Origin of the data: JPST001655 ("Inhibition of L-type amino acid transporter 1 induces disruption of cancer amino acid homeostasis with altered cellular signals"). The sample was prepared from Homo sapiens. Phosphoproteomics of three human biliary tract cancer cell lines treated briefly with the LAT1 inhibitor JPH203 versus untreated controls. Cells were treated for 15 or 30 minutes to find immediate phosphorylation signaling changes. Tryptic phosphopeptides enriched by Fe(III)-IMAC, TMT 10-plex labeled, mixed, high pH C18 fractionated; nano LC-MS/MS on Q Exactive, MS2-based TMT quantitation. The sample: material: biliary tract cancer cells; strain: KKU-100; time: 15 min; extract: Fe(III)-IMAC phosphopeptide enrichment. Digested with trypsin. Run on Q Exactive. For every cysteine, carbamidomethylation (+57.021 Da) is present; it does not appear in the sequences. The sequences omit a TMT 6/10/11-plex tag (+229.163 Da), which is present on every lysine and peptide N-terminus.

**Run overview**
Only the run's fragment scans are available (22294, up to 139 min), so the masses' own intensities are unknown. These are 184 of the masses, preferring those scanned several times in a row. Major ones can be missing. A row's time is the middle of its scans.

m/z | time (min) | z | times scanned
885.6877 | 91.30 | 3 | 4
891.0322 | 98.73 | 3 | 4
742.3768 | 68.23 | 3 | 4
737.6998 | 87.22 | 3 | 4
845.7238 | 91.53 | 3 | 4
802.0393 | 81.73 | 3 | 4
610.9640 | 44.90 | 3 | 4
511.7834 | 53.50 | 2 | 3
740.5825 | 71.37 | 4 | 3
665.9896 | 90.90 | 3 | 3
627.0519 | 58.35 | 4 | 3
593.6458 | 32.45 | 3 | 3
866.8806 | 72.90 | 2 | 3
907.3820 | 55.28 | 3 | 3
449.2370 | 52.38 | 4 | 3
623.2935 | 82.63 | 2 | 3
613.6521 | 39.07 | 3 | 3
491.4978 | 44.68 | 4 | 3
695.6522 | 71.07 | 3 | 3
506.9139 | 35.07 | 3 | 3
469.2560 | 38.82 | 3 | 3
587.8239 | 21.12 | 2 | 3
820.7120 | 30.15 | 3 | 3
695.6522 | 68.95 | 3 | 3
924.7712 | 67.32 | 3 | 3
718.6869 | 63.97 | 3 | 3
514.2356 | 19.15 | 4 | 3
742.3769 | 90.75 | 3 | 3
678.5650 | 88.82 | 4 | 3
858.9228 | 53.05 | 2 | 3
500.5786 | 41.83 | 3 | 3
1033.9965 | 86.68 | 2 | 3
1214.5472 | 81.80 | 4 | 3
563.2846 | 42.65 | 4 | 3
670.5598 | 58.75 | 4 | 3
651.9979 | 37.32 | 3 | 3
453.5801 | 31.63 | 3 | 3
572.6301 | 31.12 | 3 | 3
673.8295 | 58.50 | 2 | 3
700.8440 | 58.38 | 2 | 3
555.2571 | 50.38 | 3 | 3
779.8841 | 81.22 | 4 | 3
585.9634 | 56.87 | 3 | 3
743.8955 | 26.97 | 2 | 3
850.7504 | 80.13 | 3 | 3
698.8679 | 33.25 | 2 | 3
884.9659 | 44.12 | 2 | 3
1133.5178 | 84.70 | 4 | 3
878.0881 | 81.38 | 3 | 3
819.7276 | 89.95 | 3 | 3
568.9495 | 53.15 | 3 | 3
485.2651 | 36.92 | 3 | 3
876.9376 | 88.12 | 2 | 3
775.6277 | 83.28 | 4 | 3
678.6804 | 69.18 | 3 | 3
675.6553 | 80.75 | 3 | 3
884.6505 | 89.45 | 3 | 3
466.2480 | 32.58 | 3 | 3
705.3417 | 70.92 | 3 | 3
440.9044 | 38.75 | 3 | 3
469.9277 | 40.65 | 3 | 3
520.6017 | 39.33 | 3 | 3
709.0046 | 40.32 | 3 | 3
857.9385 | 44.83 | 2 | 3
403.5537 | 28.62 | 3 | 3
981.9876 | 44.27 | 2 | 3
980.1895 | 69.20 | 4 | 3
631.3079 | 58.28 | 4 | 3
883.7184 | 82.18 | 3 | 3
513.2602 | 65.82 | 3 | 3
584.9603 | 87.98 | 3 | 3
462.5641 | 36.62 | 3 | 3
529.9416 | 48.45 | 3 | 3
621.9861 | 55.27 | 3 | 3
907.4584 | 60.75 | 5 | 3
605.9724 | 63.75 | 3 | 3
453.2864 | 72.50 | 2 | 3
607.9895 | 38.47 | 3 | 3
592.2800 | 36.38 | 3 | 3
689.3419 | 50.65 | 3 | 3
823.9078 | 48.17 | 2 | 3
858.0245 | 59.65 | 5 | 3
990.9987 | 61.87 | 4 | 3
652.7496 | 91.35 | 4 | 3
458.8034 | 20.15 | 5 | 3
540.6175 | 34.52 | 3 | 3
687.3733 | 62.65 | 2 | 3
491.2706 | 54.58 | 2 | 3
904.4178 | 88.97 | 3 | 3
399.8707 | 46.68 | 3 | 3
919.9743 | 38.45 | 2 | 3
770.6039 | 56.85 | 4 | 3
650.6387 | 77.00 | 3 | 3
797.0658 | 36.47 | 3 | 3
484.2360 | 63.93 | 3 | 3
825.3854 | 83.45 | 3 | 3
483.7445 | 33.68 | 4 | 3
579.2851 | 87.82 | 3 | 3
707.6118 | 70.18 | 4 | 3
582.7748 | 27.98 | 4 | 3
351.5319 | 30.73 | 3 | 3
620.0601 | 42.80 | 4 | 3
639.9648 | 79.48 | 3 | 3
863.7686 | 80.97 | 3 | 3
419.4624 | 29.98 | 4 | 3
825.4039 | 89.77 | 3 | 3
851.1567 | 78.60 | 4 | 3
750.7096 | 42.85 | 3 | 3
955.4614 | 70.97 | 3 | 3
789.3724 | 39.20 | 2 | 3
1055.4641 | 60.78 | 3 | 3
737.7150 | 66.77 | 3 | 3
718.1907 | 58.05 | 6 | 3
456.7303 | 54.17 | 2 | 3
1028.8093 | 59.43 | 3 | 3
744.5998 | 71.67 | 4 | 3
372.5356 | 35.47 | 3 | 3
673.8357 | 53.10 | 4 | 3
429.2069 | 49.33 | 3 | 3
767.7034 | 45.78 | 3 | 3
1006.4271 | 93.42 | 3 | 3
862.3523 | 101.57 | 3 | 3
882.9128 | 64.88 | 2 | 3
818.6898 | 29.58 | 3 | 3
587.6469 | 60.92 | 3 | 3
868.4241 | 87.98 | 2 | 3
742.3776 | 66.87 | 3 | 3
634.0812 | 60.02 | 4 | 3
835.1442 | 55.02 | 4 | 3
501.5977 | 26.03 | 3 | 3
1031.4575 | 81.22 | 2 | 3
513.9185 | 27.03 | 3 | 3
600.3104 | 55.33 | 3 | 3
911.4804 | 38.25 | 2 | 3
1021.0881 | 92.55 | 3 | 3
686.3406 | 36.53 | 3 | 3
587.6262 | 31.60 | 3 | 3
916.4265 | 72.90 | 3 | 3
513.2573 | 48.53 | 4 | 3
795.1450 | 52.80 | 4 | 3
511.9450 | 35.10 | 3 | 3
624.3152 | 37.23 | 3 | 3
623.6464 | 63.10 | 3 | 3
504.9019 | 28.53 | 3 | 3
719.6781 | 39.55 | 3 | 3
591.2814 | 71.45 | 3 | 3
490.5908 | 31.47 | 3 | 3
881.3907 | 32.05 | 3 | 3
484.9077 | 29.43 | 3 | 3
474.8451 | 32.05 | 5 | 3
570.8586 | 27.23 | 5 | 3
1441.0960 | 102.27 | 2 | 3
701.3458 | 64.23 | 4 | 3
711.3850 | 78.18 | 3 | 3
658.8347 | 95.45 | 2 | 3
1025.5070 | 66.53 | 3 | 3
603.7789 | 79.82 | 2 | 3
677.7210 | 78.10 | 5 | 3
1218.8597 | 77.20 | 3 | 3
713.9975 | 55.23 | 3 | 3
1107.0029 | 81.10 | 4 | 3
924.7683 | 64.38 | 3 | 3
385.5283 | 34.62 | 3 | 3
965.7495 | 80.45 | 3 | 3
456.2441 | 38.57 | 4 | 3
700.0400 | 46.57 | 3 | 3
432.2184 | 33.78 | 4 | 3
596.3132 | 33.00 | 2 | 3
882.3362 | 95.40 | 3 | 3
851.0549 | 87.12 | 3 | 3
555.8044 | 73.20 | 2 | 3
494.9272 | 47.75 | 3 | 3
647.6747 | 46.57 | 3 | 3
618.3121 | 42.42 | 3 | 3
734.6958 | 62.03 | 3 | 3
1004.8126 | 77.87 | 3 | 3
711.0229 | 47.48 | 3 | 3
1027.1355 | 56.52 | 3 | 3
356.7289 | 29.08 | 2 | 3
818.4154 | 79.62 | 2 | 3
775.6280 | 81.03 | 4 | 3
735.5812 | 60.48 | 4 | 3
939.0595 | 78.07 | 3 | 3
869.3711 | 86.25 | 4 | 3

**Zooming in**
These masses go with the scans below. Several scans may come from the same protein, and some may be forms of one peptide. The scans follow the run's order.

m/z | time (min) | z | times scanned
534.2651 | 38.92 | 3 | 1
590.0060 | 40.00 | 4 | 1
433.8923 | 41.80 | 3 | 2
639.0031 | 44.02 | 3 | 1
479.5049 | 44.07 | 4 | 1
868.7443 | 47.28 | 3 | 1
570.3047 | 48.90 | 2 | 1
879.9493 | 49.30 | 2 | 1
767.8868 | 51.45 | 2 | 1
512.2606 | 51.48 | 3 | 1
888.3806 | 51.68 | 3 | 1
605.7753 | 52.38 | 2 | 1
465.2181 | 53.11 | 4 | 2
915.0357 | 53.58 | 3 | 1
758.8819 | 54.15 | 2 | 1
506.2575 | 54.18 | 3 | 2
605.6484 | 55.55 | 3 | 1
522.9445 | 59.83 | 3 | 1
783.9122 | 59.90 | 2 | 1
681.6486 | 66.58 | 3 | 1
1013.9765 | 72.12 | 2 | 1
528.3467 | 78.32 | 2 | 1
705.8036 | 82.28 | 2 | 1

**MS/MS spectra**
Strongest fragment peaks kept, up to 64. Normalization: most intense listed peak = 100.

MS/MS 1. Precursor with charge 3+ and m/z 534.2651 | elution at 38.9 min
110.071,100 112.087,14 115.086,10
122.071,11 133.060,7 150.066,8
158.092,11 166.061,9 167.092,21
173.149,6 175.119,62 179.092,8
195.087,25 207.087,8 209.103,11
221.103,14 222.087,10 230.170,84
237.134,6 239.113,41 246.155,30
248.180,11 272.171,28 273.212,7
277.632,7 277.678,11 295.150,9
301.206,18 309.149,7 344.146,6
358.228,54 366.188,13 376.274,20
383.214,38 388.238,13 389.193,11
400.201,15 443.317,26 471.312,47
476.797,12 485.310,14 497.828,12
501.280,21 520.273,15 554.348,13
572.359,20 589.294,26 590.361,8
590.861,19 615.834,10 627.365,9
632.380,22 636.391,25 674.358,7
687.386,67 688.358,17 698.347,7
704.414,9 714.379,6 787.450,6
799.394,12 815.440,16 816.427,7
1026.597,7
Peptide candidates:
1) AGLTDQVS(ph)HHAR [very strong, 99%]
Interpreted peaks: 110.071 (imm H), 230.170 (tag ion), 687.386 (b5), 175.119 (y1), 358.228 (b2), 471.312 (b3), 383.214 (y3), 246.155 (y2), 443.317 (a3), 589.294 (y5-H3PO4), 572.359 (b4), 301.206 (b1), 688.358 (y6-H3PO4), 815.440 (b6), 520.273 (y4), 112.087 (imm R-NH3), 554.348 (b4-H2O), 366.188 (y3-NH3), 209.103 (int. HA), 158.092 (y1-NH3), 295.150 (y5-H3PO4++), 273.212 (a1), 816.427 (y7-H3PO4), 787.450 (a6)

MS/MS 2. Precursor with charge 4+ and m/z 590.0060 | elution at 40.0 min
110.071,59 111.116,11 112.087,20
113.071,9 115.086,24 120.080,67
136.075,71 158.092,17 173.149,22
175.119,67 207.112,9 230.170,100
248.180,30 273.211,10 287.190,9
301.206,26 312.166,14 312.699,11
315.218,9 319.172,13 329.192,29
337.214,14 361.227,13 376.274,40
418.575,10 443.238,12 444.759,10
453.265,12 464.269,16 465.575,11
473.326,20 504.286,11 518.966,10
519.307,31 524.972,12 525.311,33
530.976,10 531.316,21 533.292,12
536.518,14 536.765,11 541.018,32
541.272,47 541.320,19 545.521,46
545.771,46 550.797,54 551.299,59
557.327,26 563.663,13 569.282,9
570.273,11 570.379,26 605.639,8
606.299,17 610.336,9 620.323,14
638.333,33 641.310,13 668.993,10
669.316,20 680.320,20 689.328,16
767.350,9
Peptide candidates:
1) AYSSFGGGRGS(ph)RGS(ph)AGGHGSR [moderate, 70%]
Interpreted peaks: 230.170 (tag ion), 136.075 (imm Y), 175.119 (y1), 120.080 (imm F), 551.299 (b3), 110.071 (imm H), 638.333 (b4), 301.206 (b1), 112.087 (imm R-NH3), 158.092 (y1-NH3), 464.269 (b2), 620.323 (b4-H2O), 319.172 (y3), 641.310 (y7), 533.292 (b3-H2O), 570.273 (y6), 273.211 (a1), 610.336 (a4), 767.350 (y9-H3PO4)

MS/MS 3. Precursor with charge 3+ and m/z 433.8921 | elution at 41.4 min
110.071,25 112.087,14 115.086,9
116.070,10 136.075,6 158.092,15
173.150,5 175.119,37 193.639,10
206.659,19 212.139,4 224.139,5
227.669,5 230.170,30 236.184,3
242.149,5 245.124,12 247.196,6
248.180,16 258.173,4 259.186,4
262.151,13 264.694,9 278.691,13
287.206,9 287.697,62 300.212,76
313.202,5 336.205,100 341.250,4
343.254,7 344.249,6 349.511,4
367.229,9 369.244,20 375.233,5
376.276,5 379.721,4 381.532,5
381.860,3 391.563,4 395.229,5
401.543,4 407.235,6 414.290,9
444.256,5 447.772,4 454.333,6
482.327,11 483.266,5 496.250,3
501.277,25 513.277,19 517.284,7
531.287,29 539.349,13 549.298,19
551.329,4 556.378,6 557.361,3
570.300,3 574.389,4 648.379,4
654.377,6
Peptide candidates:
1) RLGDSS(ph)LSR [strong, 95%]
Interpreted peaks: 336.205 (b4++), 175.119 (y1), 230.170 (tag ion), 531.287 (y5-H3PO4), 158.092 (y1-NH3), 112.087 (imm R-NH3), 262.151 (y2), 539.349 (b3-NH3), 278.691 (b3++), 245.124 (y2-NH3), 482.327 (b2-NH3), 193.639 (b1++), 556.378 (b3), 654.377 (b4-NH3), 375.233 (y3), 444.256 (y4-H3PO4), 379.721 (b5++)

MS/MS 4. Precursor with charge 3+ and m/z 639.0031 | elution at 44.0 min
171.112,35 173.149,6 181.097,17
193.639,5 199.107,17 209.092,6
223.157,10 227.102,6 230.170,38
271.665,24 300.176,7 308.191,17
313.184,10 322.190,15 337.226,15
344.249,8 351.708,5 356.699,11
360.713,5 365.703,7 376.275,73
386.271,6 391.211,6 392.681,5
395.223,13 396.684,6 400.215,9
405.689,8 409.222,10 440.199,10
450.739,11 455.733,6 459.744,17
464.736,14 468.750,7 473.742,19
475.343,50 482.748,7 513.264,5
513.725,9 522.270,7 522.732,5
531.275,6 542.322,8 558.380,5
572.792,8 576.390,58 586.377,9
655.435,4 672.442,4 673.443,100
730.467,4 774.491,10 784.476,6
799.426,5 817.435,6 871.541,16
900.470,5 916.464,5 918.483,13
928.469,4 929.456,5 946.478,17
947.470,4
Peptide candidates:
1) RSS(ph)TSSEPTPTVK [moderate, 75%]
2) RS(ph)STSSEPTPTVK [very weak, 20%]
Localization is not certain.
Interpreted peaks (top candidate): 673.443 (y4), 376.275 (y1), 576.390 (y3), 475.343 (y2), 230.170 (tag ion), 171.112 (int. PT-CO), 271.665 (b3-H3PO4++), 473.742 (b7-H3PO4++), 199.107 (int. PT), 181.097 (int. PT-H2O), 946.478 (b7-H3PO4), 871.541 (y6), 337.226 (y4++), 322.190 (b4-H3PO4++), 409.222 (b6-H3PO4++), 774.491 (y5), 513.725 (b7-H2O++), 405.689 (b5-H2O++), 572.792 (b9-H3PO4++), 542.322 (b3-H3PO4), 365.703 (b5-H3PO4++), 522.270 (b8-H3PO4++), 386.271 (b1), 209.092 (int. EP-H2O), 817.435 (b6-H3PO4), 227.102 (int. EP), 193.639 (b1++), 558.380 (y3-H2O), 522.732 (b7++), 655.435 (y4-H2O)

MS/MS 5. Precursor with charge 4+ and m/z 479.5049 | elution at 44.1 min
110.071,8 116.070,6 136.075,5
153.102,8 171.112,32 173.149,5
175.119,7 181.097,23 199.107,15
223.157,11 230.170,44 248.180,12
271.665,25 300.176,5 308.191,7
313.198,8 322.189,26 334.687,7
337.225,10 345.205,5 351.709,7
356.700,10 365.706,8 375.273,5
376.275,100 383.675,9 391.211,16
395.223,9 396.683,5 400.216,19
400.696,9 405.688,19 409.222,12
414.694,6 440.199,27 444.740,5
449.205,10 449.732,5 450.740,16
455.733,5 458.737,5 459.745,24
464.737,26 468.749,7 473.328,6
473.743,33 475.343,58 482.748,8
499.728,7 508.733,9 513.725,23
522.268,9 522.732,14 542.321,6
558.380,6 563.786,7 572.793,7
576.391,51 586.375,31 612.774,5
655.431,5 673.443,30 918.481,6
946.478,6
Peptide candidates:
1) RSS(ph)TSSEPTPTVK [moderate, 65%]
2) RS(ph)STSSEPTPTVK [very weak, 25%]
Localization is not certain.
Interpreted peaks (top candidate): 376.275 (y1), 475.343 (y2), 576.391 (y3), 230.170 (tag ion), 473.743 (b7-H3PO4++), 171.112 (int. PT-CO), 673.443 (y4), 322.189 (b4-H3PO4++), 271.665 (b3-H3PO4++), 181.097 (int. PT-H2O), 513.725 (b7-H2O++), 405.688 (b5-H2O++), 199.107 (int. PT), 522.732 (b7++), 409.222 (b6-H3PO4++), 449.205 (b6-H2O++), 337.225 (y4++), 522.268 (b8-H3PO4++), 365.706 (b5-H3PO4++), 572.793 (b9-H3PO4++), 946.478 (b7-H3PO4), 558.380 (y3-H2O), 542.321 (b3-H3PO4), 414.694 (b5++), 612.774 (b9-H2O++), 655.431 (y4-H2O)

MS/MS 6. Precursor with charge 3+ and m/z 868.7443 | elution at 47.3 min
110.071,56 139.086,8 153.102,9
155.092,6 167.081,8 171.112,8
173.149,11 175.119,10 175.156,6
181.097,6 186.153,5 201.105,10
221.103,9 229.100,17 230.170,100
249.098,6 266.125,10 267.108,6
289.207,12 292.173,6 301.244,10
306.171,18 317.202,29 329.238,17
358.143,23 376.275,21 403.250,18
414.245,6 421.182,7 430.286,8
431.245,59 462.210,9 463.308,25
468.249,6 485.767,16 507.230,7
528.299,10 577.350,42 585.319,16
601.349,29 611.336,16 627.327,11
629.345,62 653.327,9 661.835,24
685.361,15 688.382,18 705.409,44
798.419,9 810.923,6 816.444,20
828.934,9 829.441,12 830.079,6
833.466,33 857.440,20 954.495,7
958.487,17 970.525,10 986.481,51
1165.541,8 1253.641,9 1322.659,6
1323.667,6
Peptide candidates:
1) SNPTPMEPTS(ph)PGEHQQNSK [very strong, 98%]
Interpreted peaks: 230.170 (tag ion), 629.345 (b4), 431.245 (b2), 110.071 (imm H), 986.481 (b7), 705.409 (y4), 577.350 (y3), 833.466 (y5), 601.349 (a4), 317.202 (b1), 463.308 (y2), 661.835 (y10-H3PO4++), 358.143 (int. PME), 376.275 (y1), 816.444 (y5-NH3), 857.440 (b6), 688.382 (y4-NH3), 403.250 (a2), 958.487 (a7), 229.100 (int. PM), 485.767 (y6++), 611.336 (b4-H2O), 829.441 (a6), 289.207 (a1), 627.327 (y9++), 970.525 (y6), 201.105 (int. PM-CO), 266.125 (int. HQ), 528.299 (b3), 1253.641 (y9), 421.182 (int. PGEH), 249.098 (int. EH-H2O), 1323.667 (y10-H3PO4 isotope), 267.108 (int. EH), 1322.659 (y10-H3PO4)

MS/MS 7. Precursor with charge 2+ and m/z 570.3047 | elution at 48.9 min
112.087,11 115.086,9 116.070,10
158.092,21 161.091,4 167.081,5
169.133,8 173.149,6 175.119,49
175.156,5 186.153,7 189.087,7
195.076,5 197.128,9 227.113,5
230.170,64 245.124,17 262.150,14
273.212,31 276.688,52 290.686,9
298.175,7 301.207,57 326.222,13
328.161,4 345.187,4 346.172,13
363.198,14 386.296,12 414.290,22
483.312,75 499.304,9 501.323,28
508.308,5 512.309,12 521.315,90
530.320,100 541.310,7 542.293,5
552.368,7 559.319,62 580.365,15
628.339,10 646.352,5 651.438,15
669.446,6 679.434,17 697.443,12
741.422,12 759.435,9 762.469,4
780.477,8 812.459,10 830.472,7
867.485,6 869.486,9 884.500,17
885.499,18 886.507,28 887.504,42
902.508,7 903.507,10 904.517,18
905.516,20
Peptide candidates:
1) ALS(ph)PVTSR [very strong, 99%]
Interpreted peaks: 521.315 (parent-H3PO4++), 483.312 (b3-H3PO4), 230.170 (tag ion), 559.319 (y5), 301.207 (b1), 175.119 (y1), 273.212 (a1), 414.290 (b2), 158.092 (y1-NH3), 679.434 (b5-H3PO4), 245.124 (y2-NH3), 580.365 (b4-H3PO4), 363.198 (y3), 262.150 (y2), 346.172 (y3-NH3), 741.422 (y7-H3PO4), 386.296 (a2), 112.087 (imm R-NH3), 628.339 (y6-H3PO4), 197.128 (int. PV), 169.133 (int. PV-CO), 780.477 (b6-H3PO4), 541.310 (y5-H2O), 189.087 (int. TS), 298.175 (int. PVT), 542.293 (y5-NH3), 161.091 (int. TS-CO), 345.187 (y3-H2O)

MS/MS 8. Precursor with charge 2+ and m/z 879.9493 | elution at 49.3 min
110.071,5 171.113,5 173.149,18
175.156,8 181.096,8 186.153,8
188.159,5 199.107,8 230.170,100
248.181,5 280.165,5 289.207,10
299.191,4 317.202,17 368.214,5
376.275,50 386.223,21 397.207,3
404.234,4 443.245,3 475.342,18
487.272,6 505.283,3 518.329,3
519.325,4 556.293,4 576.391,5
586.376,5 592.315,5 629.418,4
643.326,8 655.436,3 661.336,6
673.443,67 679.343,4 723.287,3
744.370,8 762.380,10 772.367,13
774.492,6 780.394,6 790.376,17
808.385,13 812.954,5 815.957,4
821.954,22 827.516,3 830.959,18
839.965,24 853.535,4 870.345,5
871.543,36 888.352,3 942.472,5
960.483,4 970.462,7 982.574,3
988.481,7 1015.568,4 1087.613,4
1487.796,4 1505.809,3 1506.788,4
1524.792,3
Peptide candidates:
1) SSTS(ph)SEPTPTVK [weak, 55%]
2) SSTSS(ph)EPTPTVK [very weak, 35%]
3) SST(ph)SSEPTPTVK [very weak, 5%]
Localization is not certain.
Interpreted peaks (top candidate): 230.170 (tag ion), 673.443 (y4), 376.275 (y1), 871.543 (y6), 386.223 (b2-H2O), 475.342 (y2), 830.959 (parent-H3PO4++), 790.376 (b6-H3PO4), 317.202 (b1), 289.207 (a1), 181.096 (int. PT-H2O), 199.107 (int. PT), 988.481 (b8-H3PO4), 774.492 (y5), 487.272 (b3-H2O), 661.336 (b5-H3PO4), 171.113 (int. PT-CO), 576.391 (y3), 870.345 (b6-H2O), 853.535 (y6-H2O), 404.234 (b2), 1087.613 (y8), 888.352 (b6), 397.207 (int. PTPT), 982.574 (y7-H2O), 655.436 (y4-H2O), 505.283 (b3)

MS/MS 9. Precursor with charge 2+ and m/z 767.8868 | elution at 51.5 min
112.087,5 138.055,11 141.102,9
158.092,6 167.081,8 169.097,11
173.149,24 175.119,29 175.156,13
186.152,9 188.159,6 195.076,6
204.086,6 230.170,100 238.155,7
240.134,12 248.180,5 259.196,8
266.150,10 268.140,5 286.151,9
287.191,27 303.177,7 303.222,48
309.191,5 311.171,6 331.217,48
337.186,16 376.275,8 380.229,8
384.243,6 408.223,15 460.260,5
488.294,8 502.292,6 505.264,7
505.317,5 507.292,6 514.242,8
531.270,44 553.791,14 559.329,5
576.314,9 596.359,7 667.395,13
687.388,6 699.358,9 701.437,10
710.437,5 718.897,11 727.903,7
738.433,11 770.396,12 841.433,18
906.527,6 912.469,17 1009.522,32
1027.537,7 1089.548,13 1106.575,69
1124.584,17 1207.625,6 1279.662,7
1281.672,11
Peptide candidates:
1) TPPAAAVS(ph)PMQR [very strong, 99%]
Interpreted peaks: 230.170 (tag ion), 1106.575 (y11-H3PO4), 303.222 (a1), 331.217 (b1), 531.270 (y4), 1009.522 (y10-H3PO4), 175.119 (y1), 841.433 (y8-H3PO4), 912.469 (y9-H3PO4), 337.186 (int. PPAA), 408.223 (int. PPAAA), 553.791 (y11-H3PO4++), 667.395 (b5), 240.134 (int. PAA), 770.396 (y7-H3PO4), 718.897 (parent-H3PO4++), 738.433 (b6), 169.097 (int. PA), 266.150 (int. PPA), 286.151 (y2-NH3), 699.358 (y6-H3PO4), 141.102 (int. PA-CO), 514.242 (y4-NH3), 505.264 (y10-H3PO4++), 303.177 (y2), 596.359 (b4), 906.527 (b8-H3PO4), 311.171 (int. PAAA), 507.292 (int. PPAAAV), 158.092 (y1-NH3), 112.087 (imm R-NH3), 710.437 (a6)

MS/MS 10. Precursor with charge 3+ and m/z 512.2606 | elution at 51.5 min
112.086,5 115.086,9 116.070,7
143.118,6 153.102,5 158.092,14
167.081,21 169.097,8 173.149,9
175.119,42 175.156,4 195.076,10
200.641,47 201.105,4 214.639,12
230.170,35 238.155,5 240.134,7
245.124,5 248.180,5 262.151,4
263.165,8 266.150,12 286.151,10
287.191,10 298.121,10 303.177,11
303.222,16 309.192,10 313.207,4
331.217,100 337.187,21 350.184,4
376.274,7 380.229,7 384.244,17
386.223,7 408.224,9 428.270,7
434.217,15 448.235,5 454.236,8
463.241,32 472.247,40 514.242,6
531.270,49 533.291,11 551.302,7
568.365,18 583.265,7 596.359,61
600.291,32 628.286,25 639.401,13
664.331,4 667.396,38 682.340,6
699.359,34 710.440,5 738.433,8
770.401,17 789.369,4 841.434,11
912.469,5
The same neutral mass as scan 9, in a different charge state and at about the same time. Recurring here: scan 9's b1, b4, b5, b6, y1, y2 and y4.
Peptide candidates:
1) TPPAAAVS(ph)PMQR [very strong, 99%]
Interpreted peaks: 331.217 (b1), 596.359 (b4), 531.270 (y4), 175.119 (y1), 667.396 (b5), 230.170 (tag ion), 699.359 (y6-H3PO4), 600.291 (y5-H3PO4), 337.187 (int. PPAA), 568.365 (a4), 770.401 (y7-H3PO4), 303.222 (a1), 434.217 (y3), 158.092 (y1-NH3), 639.401 (a5), 266.150 (int. PPA), 841.434 (y8-H3PO4), 303.177 (y2), 286.151 (y2-NH3), 408.224 (int. PPAAA), 738.433 (b6), 169.097 (int. PA), 428.270 (b2), 240.134 (int. PAA), 514.242 (y4-NH3), 912.469 (y9-H3PO4), 710.440 (a6), 112.086 (imm R-NH3), 350.184 (y6-H3PO4++)

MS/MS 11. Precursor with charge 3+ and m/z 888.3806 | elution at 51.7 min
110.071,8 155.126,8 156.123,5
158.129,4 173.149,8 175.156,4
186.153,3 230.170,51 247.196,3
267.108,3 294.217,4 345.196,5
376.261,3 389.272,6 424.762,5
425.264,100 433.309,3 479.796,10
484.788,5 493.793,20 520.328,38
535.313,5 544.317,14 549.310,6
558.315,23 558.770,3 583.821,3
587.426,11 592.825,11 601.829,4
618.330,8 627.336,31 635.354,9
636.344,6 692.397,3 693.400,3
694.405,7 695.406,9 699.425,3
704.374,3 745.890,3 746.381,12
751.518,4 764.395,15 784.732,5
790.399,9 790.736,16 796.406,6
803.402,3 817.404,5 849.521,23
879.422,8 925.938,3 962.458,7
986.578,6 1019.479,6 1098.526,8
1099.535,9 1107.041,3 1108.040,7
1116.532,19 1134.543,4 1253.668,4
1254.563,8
Peptide candidates:
1) KFDHES(ph)S(ph)PGT(ph)DEDKSG [very strong, 98%]
Interpreted peaks: 425.264 (b3++), 230.170 (tag ion), 520.328 (y3), 849.521 (b3), 558.315 (b5++), 493.793 (b4++), 1116.532 (y9-H3PO4), 764.395 (y5), 746.381 (y5-H2O), 587.426 (b1), 592.825 (b6-H3PO4++), 635.354 (y4), 618.330 (y4-NH3), 879.422 (y6), 110.071 (imm H), 962.458 (y7-H3PO4), 1019.479 (y8-H3PO4), 986.578 (b4), 549.310 (b5-H2O++), 484.788 (b4-H2O++), 294.217 (b1++), 267.108 (int. HE), 558.770 (y9-H3PO4++)

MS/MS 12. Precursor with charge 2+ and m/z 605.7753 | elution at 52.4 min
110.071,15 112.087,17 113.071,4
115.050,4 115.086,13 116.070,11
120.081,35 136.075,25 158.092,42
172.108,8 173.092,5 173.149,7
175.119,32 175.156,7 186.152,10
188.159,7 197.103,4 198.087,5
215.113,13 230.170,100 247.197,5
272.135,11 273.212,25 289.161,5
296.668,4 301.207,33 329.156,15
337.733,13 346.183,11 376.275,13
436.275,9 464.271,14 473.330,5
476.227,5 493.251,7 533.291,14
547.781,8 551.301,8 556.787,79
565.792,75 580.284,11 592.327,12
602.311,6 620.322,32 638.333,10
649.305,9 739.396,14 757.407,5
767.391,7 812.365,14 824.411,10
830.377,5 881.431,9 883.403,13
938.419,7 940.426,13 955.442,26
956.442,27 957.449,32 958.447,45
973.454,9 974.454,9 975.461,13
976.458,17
Peptide candidates:
1) AYS(ph)SFGGGR [moderate, 80%]
2) AYSS(ph)FGGGR [very weak, 20%]
Localization is not certain.
Interpreted peaks (top candidate): 230.170 (tag ion), 556.787 (parent-H3PO4++), 158.092 (y1-NH3), 120.081 (imm F), 301.207 (b1), 175.119 (y1), 620.322 (b4-H3PO4), 273.212 (a1), 136.075 (imm Y), 112.087 (imm R-NH3), 329.156 (y4-NH3), 533.291 (b3-H3PO4), 812.365 (y8-H3PO4), 464.271 (b2), 215.113 (y2-NH3), 580.284 (y6), 272.135 (y3-NH3), 346.183 (y4), 824.411 (b6-H3PO4), 649.305 (y7-H3PO4), 881.431 (b7-H3PO4), 436.275 (a2), 767.391 (b5-H3PO4), 493.251 (y5), 289.161 (y3), 476.227 (y5-NH3), 115.050 (int. GG)

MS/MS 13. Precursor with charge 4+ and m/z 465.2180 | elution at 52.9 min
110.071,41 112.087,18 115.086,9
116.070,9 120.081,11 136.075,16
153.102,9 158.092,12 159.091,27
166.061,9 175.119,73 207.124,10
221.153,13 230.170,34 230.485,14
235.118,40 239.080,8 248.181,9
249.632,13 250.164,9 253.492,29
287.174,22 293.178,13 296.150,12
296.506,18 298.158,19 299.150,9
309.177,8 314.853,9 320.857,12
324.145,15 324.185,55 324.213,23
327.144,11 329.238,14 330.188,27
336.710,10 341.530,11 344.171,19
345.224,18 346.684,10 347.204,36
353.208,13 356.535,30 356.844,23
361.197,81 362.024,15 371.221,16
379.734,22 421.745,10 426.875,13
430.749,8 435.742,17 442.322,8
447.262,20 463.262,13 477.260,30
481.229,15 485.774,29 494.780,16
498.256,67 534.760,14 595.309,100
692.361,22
Peptide candidates:
1) FRRS(ph)ET(ph)PPHWR [very strong, 99%]
Interpreted peaks: 595.309 (y4), 361.197 (y2), 175.119 (y1), 498.256 (y3), 110.071 (imm H), 235.118 (int. PH), 230.170 (tag ion), 159.091 (imm W), 692.361 (y5), 379.734 (b4-H3PO4++), 344.171 (y2-NH3), 298.158 (y4++), 112.087 (imm R-NH3), 345.224 (b3++), 481.229 (y3-NH3), 324.145 (int. HW), 534.760 (b6-H3PO4++), 230.485 (b3+++), 249.632 (y3++), 158.092 (y1-NH3), 296.150 (int. HW-CO), 120.081 (imm F), 336.710 (b3-NH3++), 346.684 (y5++), 207.124 (int. PH-CO)

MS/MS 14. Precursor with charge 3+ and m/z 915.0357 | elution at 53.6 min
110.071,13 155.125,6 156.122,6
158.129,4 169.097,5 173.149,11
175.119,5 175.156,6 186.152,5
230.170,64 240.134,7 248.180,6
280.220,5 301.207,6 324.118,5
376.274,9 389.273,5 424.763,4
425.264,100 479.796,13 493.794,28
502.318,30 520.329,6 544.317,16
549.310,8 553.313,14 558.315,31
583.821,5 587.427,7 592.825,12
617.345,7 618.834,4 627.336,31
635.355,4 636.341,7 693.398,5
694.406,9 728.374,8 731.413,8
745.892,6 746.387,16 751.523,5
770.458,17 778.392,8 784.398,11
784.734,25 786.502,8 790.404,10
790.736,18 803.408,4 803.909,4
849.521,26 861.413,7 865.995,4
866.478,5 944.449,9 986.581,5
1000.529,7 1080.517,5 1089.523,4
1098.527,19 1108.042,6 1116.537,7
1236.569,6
Peptide candidates: unknown

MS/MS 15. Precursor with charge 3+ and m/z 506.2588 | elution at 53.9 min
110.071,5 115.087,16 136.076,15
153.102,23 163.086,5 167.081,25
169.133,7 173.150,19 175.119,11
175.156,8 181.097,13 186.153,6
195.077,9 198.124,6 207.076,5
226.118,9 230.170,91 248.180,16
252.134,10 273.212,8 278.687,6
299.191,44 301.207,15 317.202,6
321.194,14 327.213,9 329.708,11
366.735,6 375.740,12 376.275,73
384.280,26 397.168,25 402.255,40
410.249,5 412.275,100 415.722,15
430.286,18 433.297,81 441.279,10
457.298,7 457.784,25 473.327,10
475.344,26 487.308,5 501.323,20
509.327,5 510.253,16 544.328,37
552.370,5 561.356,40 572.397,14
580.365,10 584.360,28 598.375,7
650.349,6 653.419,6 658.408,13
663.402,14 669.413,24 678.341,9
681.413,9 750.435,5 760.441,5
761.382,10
Peptide candidates:
1) S(ph)LPAT(ph)PQGK [very strong, 99%]
Interpreted peaks: 412.275 (b2-H3PO4), 230.170 (tag ion), 433.297 (y2), 376.275 (y1), 561.356 (y3), 544.328 (y3-NH3), 397.168 (b1), 510.253 (b2), 321.194 (y4-NH3++), 658.408 (y4), 329.708 (y4++), 580.365 (b4-H3PO4), 761.382 (b5-H3PO4), 678.341 (b4), 650.349 (a4), 509.327 (b3-H3PO4)

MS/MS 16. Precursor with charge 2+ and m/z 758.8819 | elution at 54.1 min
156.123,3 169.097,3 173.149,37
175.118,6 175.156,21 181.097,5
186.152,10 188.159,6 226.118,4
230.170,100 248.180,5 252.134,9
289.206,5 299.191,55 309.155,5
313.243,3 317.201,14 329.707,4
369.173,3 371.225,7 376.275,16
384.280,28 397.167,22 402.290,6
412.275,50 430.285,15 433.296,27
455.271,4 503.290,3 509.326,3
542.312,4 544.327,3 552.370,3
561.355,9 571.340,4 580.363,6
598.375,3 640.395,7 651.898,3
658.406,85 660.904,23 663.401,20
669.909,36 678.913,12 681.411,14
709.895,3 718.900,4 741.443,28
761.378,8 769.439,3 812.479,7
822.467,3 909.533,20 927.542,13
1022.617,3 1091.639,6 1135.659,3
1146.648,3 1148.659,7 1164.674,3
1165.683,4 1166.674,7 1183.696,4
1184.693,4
The same neutral mass as scan 15, at another charge and at about the same time. Recurring here: scan 15's b1, y1, y2, y3, y4 and y4++.
Peptide candidates:
1) S(ph)LPAT(ph)PQGK [very strong, 99%]
Interpreted peaks: 230.170 (tag ion), 658.406 (y4), 412.275 (b2-H3PO4), 741.443 (y5-H3PO4), 433.296 (y2), 397.167 (b1), 909.533 (y7-H3PO4), 376.275 (y1), 561.355 (y3), 761.378 (b5-H3PO4), 812.479 (y6-H3PO4), 640.395 (y4-H2O), 371.225 (y5-H3PO4++), 580.363 (b4-H3PO4), 329.707 (y4++), 455.271 (y7-H3PO4++), 709.895 (parent-H3PO4++), 369.173 (a1), 544.327 (y3-NH3), 1022.617 (y8-H3PO4), 509.326 (b3-H3PO4)

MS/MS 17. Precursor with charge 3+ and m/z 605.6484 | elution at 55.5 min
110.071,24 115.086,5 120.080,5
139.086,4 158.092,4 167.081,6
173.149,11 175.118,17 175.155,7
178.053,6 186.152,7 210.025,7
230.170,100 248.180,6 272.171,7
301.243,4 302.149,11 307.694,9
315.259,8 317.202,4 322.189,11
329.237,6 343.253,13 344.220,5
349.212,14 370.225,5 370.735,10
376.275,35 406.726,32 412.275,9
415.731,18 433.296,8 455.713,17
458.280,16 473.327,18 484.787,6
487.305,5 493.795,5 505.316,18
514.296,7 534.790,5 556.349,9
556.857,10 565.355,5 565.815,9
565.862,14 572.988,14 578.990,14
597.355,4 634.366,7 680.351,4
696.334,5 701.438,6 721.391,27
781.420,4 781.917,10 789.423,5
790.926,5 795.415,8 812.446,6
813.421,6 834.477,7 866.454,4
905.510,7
Peptide candidates:
1) IDRT(ph)DAISEEK [very strong, 99%]
Interpreted peaks: 230.170 (tag ion), 376.275 (y1), 406.726 (b5-H3PO4++), 721.391 (y4), 505.316 (y2), 455.713 (b5++), 458.280 (b2), 349.212 (b4-H3PO4++), 572.988 (parent-H3PO4+++), 343.253 (b1), 307.694 (b3++), 315.259 (a1), 905.510 (y6), 834.477 (y5), 812.446 (b5-H3PO4), 487.305 (y2-H2O), 597.355 (b3-NH3)

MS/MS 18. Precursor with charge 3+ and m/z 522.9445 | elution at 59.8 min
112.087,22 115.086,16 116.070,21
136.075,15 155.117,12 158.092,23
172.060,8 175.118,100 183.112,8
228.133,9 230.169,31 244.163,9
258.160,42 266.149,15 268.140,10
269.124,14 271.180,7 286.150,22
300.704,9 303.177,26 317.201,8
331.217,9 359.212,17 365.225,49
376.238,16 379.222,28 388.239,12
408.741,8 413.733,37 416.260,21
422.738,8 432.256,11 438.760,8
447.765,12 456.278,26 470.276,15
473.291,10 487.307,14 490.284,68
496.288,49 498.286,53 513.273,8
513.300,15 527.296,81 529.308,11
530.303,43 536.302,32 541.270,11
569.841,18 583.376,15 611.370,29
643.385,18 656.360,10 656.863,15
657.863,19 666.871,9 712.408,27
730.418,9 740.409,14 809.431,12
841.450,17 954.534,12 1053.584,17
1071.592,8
Peptide candidates:
1) ERLES(ph)LNIQR [very strong, 99%]
Interpreted peaks: 175.118 (y1), 527.296 (b7-H3PO4++), 490.284 (parent-H3PO4+++), 498.286 (b2-NH3), 530.303 (y4), 258.160 (b2++), 413.733 (b5-H3PO4++), 230.169 (tag ion), 611.370 (b3-NH3), 379.222 (b4++), 712.408 (y6-H3PO4), 303.177 (y2), 158.092 (y1-NH3), 286.150 (y2-NH3), 112.087 (imm R-NH3), 416.260 (y3), 643.385 (y5), 359.212 (b1), 841.450 (y7-H3PO4), 1053.584 (b7-H3PO4), 470.276 (b6-H3PO4++), 740.409 (b4-NH3), 954.534 (y8-H3PO4), 331.217 (a1), 228.133 (int. LN), 513.273 (y4-NH3)

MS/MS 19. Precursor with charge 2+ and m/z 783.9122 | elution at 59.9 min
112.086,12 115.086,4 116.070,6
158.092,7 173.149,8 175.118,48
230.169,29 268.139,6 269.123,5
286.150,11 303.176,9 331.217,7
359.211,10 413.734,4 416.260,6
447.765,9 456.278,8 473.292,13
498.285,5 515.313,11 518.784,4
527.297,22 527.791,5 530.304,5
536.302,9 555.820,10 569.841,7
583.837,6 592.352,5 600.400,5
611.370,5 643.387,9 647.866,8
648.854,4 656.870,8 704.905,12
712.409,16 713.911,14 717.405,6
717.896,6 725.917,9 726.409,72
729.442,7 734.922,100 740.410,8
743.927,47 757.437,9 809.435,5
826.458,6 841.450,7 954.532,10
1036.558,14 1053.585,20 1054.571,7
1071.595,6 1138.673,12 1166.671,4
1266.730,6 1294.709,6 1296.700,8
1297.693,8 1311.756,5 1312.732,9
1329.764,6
Same neutral mass as scan 18, at another charge and at about the same time. Recurring here: that scan's b1, y1, y2, y3, y4 and y5.
Peptide candidates:
1) ERLES(ph)LNIQR [very strong, 99%]
Interpreted peaks: 734.922 (parent-H3PO4++), 175.118 (y1), 230.169 (tag ion), 527.297 (b7-H3PO4++), 1053.585 (b7-H3PO4), 712.409 (y6-H3PO4), 112.086 (imm R-NH3), 286.150 (y2-NH3), 515.313 (b2), 954.532 (y8-H3PO4), 555.820 (y9-H3PO4++), 359.211 (b1), 757.437 (b4), 643.387 (y5), 303.176 (y2), 740.410 (b4-NH3), 647.866 (b9-H3PO4++), 158.092 (y1-NH3), 729.442 (a4), 841.450 (y7-H3PO4), 331.217 (a1), 583.837 (b8-H3PO4++), 416.260 (y3), 826.458 (b5-H3PO4), 611.370 (b3-NH3), 498.285 (b2-NH3), 600.400 (a3), 530.304 (y4), 413.734 (b5-H3PO4++), 1166.671 (b8-H3PO4)

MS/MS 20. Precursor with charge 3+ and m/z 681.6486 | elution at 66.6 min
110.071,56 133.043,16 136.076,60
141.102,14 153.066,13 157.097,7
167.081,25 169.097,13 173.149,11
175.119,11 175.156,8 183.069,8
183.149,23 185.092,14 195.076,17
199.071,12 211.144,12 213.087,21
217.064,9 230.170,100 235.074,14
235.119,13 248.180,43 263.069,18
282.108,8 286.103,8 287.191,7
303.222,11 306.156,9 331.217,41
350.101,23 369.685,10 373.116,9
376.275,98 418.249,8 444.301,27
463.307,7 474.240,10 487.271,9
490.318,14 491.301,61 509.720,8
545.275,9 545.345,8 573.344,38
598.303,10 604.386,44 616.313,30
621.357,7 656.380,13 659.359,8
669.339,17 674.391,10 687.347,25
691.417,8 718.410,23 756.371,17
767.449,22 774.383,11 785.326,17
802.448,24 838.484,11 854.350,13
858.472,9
Peptide candidates:
1) TSS(ph)EASM(ox)DAAYLDK [very strong, 98%]
Interpreted peaks: 230.170 (tag ion), 376.275 (y1), 491.301 (y2), 136.076 (imm Y), 604.386 (y3), 331.217 (b1), 616.313 (b4-H3PO4), 687.347 (b5-H3PO4), 350.101 (int. SM(ox)D), 767.449 (y4), 785.326 (b5), 854.350 (b6-H2O), 774.383 (b6-H3PO4), 838.484 (y5), 303.222 (a1), 487.271 (b3-H3PO4), 418.249 (b2)

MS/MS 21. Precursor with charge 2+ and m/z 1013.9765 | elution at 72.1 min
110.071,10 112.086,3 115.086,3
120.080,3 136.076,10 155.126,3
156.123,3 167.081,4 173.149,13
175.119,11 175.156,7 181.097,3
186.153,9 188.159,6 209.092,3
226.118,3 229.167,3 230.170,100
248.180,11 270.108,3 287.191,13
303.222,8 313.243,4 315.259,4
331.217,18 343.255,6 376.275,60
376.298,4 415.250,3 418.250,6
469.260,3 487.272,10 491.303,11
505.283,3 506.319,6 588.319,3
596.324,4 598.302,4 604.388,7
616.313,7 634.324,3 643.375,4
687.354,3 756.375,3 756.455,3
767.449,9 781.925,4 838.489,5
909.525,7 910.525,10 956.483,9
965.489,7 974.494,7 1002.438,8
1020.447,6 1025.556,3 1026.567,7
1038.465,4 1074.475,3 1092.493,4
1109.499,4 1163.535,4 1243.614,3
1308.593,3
Against scan 20, this peptide measures about 15.99 Da lighter. Shared peaks include that scan's b1, b2, y1, y2, y3, y4 and y5.
Peptide candidates:
1) TSSEAS(ph)MDAAYLDK [strong, 95%]
Interpreted peaks: 230.170 (tag ion), 376.275 (y1), 331.217 (b1), 491.303 (y2), 136.076 (imm Y), 487.272 (b3-H2O), 767.449 (y4), 303.222 (a1), 616.313 (b4-H2O), 909.525 (y6), 604.388 (y3), 418.250 (b2), 1020.447 (b8-H3PO4), 838.489 (y5), 505.283 (b3), 634.324 (b4), 687.354 (b5-H2O), 756.375 (y12-H3PO4++)

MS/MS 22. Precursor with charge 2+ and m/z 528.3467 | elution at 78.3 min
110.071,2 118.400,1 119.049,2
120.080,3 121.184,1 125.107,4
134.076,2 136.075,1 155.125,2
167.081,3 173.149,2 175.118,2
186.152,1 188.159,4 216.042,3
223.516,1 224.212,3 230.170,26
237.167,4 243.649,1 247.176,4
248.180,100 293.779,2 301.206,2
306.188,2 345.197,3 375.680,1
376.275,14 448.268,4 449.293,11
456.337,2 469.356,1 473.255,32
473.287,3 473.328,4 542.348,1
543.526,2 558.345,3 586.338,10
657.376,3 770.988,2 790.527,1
Peptide candidates: no confident match

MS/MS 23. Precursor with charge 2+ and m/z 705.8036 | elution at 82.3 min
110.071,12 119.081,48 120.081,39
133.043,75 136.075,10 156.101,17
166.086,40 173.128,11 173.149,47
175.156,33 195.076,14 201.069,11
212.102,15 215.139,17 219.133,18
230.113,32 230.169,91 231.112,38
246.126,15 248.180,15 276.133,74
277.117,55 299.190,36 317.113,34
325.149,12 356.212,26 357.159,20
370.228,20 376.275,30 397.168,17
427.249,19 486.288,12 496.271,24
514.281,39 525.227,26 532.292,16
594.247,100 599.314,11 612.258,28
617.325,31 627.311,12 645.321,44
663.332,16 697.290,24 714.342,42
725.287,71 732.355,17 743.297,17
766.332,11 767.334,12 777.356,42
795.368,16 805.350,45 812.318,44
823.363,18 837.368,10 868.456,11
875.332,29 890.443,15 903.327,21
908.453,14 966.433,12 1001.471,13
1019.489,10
Peptide candidates:
1) S(ph)AGSMCITQF [very strong, 99%]
Interpreted peaks: 594.247 (b4-H2O), 230.169 (tag ion), 133.043 (imm C(cam)), 276.133 (y2-H2O), 725.287 (b5-H2O), 277.117 (y2-NH3), 805.350 (b6-H3PO4), 645.321 (b5-H3PO4), 166.086 (y1), 120.081 (imm F), 514.281 (b4-H3PO4), 875.332 (a6), 612.258 (b4), 525.227 (b3), 697.290 (parent-NH3++), 903.327 (b6), 370.228 (b2-H3PO4), 427.249 (b3-H3PO4), 397.168 (b1), 743.297 (b5), 1019.489 (b8-H3PO4)

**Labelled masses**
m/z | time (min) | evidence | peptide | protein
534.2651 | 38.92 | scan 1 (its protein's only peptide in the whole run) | AGLTDQVS(ph)HHAR | ATL2 (rests on one peptide)
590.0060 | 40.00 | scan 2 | AYSSFGGGRGS(ph)RGS(ph)AGGHGSR (uncertain) | EIF4H, if the peptide is right
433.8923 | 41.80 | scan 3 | RLGDSS(ph)LSR | EIF3A
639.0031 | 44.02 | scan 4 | RSS(ph)TSSEPTPTVK (site uncertain) | SPECC1L
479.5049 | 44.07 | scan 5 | RSS(ph)TSSEPTPTVK (site uncertain) | SPECC1L
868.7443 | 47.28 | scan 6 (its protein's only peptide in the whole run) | SNPTPMEPTS(ph)PGEHQQNSK | FAM193A (rests on one peptide)
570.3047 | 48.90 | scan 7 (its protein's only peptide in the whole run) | ALS(ph)PVTSR | EP400 (rests on one peptide)
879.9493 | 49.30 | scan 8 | SSTS(ph)SEPTPTVK (site uncertain) | SPECC1L
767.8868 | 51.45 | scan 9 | TPPAAAVS(ph)PMQR | SPECC1L
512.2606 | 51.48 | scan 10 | TPPAAAVS(ph)PMQR | SPECC1L
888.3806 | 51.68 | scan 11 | KFDHES(ph)S(ph)PGT(ph)DEDKSG | PPIG
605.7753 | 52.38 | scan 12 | AYS(ph)SFGGGR (site uncertain) | EIF4H
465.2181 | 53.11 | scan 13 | FRRS(ph)ET(ph)PPHWR | PPIG
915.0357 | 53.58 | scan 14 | not assigned | -
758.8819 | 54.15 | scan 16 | S(ph)LPAT(ph)PQGK | CHAF1A
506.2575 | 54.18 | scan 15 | S(ph)LPAT(ph)PQGK | CHAF1A
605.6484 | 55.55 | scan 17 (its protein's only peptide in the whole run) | IDRT(ph)DAISEEK | SAR1A (rests on one peptide)
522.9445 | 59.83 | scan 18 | ERLES(ph)LNIQR | EIF3A
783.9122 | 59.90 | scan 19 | ERLES(ph)LNIQR | EIF3A
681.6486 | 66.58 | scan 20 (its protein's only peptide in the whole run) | TSS(ph)EASM(ox)DAAYLDK | OBI1 (rests on one peptide)
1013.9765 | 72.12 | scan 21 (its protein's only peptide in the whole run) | TSSEAS(ph)MDAAYLDK | OBI1 (rests on one peptide)
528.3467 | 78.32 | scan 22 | not assigned | -
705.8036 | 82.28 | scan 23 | S(ph)AGSMCITQF | CHAF1A

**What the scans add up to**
- Scans 3, 18 and 19: 2 peptides of Eukaryotic translation initiation factor 3 subunit A (EIF3A, Q14152). These scans cover residues 580-589 and 877-885 of its 1382 residues.
- Scans 4, 5, 8, 9 and 10: 3 peptides of Cytospin-A (SPECC1L, Q69YQ0). These scans cover residues 830-842 and 874-885 of its 1117 residues.
- Scans 11 and 13: 2 peptides of Peptidyl-prolyl cis-trans isomerase G (PPIG, Q13427). These scans cover residues 353-363 and 739-754 of its 754 residues.
- Scans 15, 16 and 23: 2 peptides of Chromatin assembly factor 1 subunit A (CHAF1A, Q13111). These scans cover residues 255-263 and 873-882 of its 956 residues.